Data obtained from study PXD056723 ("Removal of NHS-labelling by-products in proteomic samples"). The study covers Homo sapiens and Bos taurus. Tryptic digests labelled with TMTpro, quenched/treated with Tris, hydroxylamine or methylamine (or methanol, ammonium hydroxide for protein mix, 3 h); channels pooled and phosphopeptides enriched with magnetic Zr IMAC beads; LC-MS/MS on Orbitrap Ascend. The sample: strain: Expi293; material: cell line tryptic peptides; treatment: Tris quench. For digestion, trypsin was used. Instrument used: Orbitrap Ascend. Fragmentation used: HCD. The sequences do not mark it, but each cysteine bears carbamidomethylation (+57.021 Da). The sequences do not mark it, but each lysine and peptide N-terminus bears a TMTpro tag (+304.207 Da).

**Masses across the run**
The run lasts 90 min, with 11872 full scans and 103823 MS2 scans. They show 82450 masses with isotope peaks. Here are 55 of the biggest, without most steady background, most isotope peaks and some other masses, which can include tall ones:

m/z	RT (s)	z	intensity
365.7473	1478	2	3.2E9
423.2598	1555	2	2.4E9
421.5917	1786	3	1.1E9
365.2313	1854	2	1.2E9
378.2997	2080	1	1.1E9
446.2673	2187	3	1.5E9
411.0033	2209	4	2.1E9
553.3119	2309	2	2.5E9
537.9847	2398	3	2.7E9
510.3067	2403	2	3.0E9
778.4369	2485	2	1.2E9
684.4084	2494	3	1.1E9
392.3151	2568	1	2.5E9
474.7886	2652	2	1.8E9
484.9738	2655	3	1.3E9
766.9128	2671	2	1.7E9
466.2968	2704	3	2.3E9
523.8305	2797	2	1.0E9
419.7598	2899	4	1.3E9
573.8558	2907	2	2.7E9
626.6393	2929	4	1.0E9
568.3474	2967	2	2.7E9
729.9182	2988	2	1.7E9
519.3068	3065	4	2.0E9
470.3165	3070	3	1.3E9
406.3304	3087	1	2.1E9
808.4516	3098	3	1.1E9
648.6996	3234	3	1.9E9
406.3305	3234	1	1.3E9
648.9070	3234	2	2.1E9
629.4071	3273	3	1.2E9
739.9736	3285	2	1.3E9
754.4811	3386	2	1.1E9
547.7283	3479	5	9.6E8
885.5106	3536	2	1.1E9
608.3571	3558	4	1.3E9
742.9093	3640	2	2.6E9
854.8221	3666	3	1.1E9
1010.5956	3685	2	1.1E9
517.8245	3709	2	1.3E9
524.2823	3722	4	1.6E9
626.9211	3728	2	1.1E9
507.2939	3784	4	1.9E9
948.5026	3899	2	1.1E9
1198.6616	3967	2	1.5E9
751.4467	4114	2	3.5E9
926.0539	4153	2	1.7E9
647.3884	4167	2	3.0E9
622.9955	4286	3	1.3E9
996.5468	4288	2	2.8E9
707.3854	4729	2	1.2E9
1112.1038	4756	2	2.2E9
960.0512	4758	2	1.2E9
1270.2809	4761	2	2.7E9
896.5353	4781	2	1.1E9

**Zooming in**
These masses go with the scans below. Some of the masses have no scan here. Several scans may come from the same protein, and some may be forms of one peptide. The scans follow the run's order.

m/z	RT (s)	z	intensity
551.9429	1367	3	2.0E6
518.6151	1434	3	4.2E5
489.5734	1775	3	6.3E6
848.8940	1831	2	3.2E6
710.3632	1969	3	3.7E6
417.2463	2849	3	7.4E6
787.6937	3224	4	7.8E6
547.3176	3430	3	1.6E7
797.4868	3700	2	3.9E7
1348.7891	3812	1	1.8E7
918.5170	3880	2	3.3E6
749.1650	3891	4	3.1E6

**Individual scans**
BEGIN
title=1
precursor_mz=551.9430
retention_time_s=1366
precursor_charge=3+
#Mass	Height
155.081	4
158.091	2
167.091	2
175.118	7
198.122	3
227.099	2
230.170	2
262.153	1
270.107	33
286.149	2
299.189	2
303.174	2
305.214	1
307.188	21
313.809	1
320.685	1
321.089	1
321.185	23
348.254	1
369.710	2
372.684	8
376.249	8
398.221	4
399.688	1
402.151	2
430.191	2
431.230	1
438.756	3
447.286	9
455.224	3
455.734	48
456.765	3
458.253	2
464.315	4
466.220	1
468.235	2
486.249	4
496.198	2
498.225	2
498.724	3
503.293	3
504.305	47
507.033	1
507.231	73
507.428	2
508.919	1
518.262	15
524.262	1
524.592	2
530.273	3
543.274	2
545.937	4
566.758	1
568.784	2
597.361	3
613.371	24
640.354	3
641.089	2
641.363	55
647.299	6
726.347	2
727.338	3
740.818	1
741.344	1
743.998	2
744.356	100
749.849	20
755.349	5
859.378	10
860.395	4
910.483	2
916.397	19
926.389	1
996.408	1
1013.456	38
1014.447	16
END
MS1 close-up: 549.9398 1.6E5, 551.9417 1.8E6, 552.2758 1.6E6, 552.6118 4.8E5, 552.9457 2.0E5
Assignment: AAGHPGDPESQQR (0.99)
Explained peaks:
155.08  int. PG
158.09  y1-NH3
175.12  y1
227.10  int. PE
270.11  int. PGD
286.15  y2-NH3
303.17  y2
321.19  b4++
348.25  a1
369.71  b5++
372.68  y6++
376.25  b1
398.22  b6++
430.19  y7++
431.23  y3
447.29  b2
455.73  b7++
496.20  int. PGDPE
498.23  y9-H2O++
498.72  y9-NH3++
504.31  b3
507.23  y9++
518.26  y4
545.94  parent-H2O+++
566.76  y10-H2O++
568.78  b9++
613.37  a4
641.36  b4
647.30  y5
726.35  y6-H2O
727.34  y6-NH3
744.36  y6
859.38  y7
916.40  y8
1013.46  y9

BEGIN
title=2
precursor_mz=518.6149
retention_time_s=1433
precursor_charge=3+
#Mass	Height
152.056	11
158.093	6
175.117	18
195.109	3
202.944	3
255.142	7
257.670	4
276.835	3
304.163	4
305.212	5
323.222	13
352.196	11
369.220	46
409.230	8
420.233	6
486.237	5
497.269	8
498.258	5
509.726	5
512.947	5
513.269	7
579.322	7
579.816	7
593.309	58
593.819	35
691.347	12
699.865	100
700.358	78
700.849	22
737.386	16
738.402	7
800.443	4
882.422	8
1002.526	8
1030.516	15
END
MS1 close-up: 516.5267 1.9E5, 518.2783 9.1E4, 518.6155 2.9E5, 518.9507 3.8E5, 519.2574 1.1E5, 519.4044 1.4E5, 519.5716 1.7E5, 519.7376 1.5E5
Assignment: GGGGGARPAAEPPR (0.90)
Explained peaks:
158.09  y1-NH3
175.12  y1
255.14  y2-NH3
305.21  cleaved tag
352.20  y3-NH3
369.22  y3
409.23  b7++
498.26  y4
593.31  b11++
737.39  y7

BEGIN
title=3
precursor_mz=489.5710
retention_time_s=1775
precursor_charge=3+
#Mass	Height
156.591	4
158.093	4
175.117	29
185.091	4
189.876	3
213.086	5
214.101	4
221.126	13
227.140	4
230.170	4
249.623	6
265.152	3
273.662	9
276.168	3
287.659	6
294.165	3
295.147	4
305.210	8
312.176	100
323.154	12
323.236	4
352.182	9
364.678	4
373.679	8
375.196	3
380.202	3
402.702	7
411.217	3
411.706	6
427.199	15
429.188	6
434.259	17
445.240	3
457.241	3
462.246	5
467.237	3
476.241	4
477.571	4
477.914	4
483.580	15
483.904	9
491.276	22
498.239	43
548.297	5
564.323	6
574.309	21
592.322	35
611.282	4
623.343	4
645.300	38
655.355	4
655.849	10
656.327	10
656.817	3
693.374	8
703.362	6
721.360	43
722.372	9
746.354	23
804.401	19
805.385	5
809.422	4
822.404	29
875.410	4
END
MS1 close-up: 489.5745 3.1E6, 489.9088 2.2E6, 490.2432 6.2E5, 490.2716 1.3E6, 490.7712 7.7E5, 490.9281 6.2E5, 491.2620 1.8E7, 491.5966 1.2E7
Assignment: EGTETFADHR (0.99)
Explained peaks:
156.59  y2++
158.09  y1-NH3
175.12  y1
214.10  y3++
249.62  y4++
294.17  y2-H2O
295.15  y2-NH3
305.21  cleaved tag
312.18  y2
323.15  y5++
364.68  y6-H2O++
373.68  y6++
427.20  y3
429.19  y7-H2O++
434.26  b1
483.58  parent-H2O+++
483.90  parent-NH3+++
491.28  b2
498.24  y4
564.32  a3
574.31  b3-H2O
592.32  b3
645.30  y5
703.36  b4-H2O
721.36  b4
746.35  y6
804.40  b5-H2O
822.40  b5
875.41  y7

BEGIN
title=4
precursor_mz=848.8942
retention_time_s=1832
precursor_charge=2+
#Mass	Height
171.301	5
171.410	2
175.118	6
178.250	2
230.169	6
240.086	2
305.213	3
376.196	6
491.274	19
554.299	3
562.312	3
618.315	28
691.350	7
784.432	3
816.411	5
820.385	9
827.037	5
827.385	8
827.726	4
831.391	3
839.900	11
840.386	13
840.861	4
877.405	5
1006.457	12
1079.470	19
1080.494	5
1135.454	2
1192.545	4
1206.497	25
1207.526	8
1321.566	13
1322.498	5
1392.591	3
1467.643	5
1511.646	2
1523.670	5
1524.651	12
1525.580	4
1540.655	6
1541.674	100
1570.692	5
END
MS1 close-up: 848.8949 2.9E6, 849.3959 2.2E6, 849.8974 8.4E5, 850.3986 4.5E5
Assignment: ADAEGESDLENSR (0.99)
Explained peaks:
175.12  y1
305.21  cleaved tag
376.20  y3
491.27  b2
562.31  b3
618.32  y5
691.35  b4
820.39  y7
839.90  parent-H2O++
840.39  parent-NH3++
877.41  b6
1006.46  y9
1079.47  b8
1192.55  b9
1206.50  y11
1321.57  y12

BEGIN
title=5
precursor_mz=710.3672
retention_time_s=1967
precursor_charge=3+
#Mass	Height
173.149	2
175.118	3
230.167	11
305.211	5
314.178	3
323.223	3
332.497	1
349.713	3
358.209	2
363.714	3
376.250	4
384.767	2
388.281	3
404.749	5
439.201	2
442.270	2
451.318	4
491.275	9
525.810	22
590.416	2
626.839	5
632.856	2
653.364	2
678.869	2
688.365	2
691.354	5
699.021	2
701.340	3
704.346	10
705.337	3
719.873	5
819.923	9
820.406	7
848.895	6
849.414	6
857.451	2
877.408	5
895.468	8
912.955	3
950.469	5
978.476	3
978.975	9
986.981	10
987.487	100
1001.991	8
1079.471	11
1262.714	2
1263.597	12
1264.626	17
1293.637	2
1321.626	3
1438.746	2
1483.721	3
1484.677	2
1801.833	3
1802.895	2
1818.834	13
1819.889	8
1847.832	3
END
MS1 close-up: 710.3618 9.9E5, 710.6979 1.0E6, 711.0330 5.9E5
Against scan 4, the neutral mass is about 432.31 Da heavier. Recurring here: scan 4's b2, b4, b6 and b8. Moved by the same mass: scan 4's y9 to 1438.75 (y10 here).
Assignment: ADAEGESDLENSRK (0.99)
Explained peaks:
305.21  cleaved tag
376.25  b1
404.75  y4++
451.32  y1
491.28  b2
525.81  y6++
626.84  y8++
691.35  b4
719.87  y10++
819.92  y12++
877.41  b6
1079.47  b8
1438.75  y10

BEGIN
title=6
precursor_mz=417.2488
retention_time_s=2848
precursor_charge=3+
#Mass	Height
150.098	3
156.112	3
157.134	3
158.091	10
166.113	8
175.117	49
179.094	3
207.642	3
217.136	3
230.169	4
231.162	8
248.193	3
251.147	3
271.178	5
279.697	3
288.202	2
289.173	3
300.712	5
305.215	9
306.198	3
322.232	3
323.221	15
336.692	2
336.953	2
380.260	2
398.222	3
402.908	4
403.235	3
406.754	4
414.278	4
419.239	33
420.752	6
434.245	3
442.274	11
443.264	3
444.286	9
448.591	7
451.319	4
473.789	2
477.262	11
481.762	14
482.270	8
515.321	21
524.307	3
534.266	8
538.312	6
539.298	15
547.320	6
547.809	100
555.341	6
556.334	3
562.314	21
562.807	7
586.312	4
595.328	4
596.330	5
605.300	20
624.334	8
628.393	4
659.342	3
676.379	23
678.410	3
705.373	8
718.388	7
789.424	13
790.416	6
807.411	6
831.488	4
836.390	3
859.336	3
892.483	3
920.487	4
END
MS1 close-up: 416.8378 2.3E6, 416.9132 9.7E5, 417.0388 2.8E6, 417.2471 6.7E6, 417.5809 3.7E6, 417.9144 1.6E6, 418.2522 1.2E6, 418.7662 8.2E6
Assignment: RAIADMLR (0.99)
Explained peaks:
158.09  y1-NH3
175.12  y1
231.16  b1++
271.18  y2-NH3
288.20  y2
305.22  cleaved tag
323.22  b3++
419.24  y3
481.76  b6++
515.32  b2-NH3
534.27  y4
538.31  b7++
605.30  y5
718.39  y6
789.42  y7
831.49  b5

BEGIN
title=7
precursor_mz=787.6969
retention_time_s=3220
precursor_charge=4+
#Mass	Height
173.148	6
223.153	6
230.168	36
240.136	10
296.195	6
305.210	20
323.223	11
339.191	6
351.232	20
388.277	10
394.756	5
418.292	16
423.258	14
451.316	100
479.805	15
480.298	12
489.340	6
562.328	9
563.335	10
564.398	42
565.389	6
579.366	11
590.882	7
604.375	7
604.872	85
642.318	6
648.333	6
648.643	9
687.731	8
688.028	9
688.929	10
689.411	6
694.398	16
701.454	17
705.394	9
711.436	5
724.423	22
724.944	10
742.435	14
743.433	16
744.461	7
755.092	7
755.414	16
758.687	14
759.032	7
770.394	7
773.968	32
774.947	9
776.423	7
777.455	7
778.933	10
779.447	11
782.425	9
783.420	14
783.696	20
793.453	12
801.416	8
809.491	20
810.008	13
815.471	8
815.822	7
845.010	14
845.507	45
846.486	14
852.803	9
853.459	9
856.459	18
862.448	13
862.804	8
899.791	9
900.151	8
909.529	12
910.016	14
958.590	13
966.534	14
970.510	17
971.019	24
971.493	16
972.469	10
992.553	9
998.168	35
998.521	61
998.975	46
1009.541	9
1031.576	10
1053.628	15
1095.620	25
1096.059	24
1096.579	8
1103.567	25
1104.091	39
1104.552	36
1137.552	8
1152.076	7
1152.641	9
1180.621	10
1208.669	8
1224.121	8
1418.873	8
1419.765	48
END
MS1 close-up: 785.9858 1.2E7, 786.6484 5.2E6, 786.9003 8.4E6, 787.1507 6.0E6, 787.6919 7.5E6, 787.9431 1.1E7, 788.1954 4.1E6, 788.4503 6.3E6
Assignment: LASEAKPAAVAAENEEIGSHIK (0.99)
Explained peaks:
305.21  cleaved tag
351.23  y3++
394.76  y4++
418.29  b1
423.26  y5++
451.32  y1
479.81  y6++
489.34  b2
564.40  y2
604.87  b6++
688.93  b8++
701.45  y3
705.39  b4
724.42  b9++
773.97  b10++
801.42  y12++
809.49  b11++
845.01  b12++
845.51  y5
909.53  b13++
958.59  y6
966.53  b14++
970.51  y16++
971.02  y16++ isotope
1180.62  b18++

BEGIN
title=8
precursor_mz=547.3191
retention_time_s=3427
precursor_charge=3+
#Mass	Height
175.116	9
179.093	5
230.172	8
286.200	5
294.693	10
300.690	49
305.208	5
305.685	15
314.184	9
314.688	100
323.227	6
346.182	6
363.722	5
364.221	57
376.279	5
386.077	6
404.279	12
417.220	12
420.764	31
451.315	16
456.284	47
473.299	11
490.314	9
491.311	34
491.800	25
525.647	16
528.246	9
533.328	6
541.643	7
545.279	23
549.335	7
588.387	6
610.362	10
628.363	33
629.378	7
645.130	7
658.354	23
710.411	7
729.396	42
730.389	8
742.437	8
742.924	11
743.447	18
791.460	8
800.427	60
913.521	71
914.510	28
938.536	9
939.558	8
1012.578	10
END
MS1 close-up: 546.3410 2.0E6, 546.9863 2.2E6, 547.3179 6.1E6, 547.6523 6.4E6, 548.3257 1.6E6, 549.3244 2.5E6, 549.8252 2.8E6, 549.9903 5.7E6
Assignment: VSHVLAALQAGNR (0.99)
Explained peaks:
175.12  y1
305.69  b3-H2O++
314.69  b3++
346.18  y3
364.22  b4++
376.28  a1
404.28  b1
417.22  y4
420.76  b5++
456.28  b6++
473.30  b2-H2O
491.31  b2
491.80  b7++
528.25  y5-NH3
541.64  parent-NH3+++
545.28  y5
610.36  b3-H2O
628.36  b3
658.35  y6
729.40  y7
800.43  y8
913.52  y9
1012.58  y10

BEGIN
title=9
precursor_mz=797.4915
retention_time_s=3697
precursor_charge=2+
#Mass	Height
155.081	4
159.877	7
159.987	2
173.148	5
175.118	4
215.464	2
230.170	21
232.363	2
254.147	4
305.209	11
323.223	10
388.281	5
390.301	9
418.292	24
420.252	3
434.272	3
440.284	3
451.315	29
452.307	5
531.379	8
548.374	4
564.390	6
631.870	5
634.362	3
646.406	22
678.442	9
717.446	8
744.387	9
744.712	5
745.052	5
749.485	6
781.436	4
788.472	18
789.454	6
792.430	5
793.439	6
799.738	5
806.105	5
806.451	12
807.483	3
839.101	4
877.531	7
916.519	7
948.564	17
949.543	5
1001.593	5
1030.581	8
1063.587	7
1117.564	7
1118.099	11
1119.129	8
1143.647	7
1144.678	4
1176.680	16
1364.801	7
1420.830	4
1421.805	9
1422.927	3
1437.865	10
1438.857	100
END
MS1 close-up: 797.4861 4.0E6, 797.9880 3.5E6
Assignment: ILDAAGANLK (0.85); alternatively LLDAAGANLK (0.10)
Explained peaks for the leading candidate:
305.21  cleaved tag
390.30  a1
418.29  b1
451.32  y1
531.38  b2
564.39  y2
646.41  b3
678.44  y3
717.45  b4
749.49  y4
788.47  b5
877.53  y6
916.52  b7
948.56  y7
1030.58  b8
1063.59  y8
1143.65  b9
1176.68  y9

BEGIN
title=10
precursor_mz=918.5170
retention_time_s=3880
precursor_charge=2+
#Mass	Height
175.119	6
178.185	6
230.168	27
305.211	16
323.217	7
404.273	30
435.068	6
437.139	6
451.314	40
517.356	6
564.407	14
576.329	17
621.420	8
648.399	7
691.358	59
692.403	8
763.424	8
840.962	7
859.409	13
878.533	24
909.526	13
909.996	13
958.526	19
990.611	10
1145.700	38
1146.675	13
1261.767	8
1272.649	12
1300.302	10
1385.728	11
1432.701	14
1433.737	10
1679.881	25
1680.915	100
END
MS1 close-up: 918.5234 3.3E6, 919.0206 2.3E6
Assignment: VGDDPAVWQLK (0.99)
Explained peaks:
305.21  cleaved tag
451.31  y1
564.41  y2
576.33  b3
691.36  b4
878.53  y4
909.53  parent-H2O++
958.53  b7
1145.70  y7
1272.65  b9
1385.73  b10

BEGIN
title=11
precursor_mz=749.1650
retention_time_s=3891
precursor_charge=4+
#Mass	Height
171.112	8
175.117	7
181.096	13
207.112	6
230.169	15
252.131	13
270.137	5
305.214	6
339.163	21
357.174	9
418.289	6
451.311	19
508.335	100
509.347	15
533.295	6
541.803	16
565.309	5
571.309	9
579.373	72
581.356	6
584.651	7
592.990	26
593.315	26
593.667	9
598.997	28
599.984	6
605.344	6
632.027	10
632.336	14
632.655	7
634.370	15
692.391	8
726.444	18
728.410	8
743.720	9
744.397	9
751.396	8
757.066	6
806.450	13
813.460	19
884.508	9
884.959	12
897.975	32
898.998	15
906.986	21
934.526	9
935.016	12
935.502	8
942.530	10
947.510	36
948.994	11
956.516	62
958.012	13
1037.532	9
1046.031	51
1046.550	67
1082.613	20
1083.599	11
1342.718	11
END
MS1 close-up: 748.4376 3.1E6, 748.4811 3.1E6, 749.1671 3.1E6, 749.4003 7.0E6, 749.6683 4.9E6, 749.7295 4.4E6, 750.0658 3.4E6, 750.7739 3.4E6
Assignment: TIDDRIVHELNTTVPTASFAGK (0.90)
Explained peaks:
305.21  cleaved tag
339.16  int. ELN-H2O
357.17  int. ELN
451.31  y1
508.34  y2
533.30  y8-NH3++
541.80  y8++
571.31  b12+++
579.37  y3
634.37  b3
692.39  b9++
726.44  y4
813.46  y5
884.51  y6
897.98  b13-H2O++
906.99  b13++
947.51  b14-H2O++
956.52  b14++
1046.55  b16-H2O++
1082.61  y8

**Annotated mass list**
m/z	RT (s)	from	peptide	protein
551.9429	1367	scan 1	AAGHPGDPESQQR	TLN1
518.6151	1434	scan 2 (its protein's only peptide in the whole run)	GGGGGARPAAEPPR	DENND11 (rests on one peptide)
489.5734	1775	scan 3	EGTETFADHR	TLN1
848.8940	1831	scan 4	ADAEGESDLENSR	TLN1
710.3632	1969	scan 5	ADAEGESDLENSRK	TLN1
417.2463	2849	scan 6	RAIADMLR	TLN1
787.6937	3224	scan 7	LASEAKPAAVAAENEEIGSHIK	TLN1
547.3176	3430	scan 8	VSHVLAALQAGNR	TLN1
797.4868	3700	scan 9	ILDAAGANLK	GRHPR
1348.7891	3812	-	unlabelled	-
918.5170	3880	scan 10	VGDDPAVWQLK	TLN1
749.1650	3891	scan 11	TIDDRIVHELNTTVPTASFAGK	MIX23

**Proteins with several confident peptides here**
- Scans 1, 3, 4, 5, 6, 7, 8 and 10: 8 peptides of Talin-1 (TLN1, Q9Y490). These scans cover residues 842-855, 1172-1184, 1896-1917, 1961-1973, 2007-2016, 2105-2115 and 2210-2217 of its 2541 residues.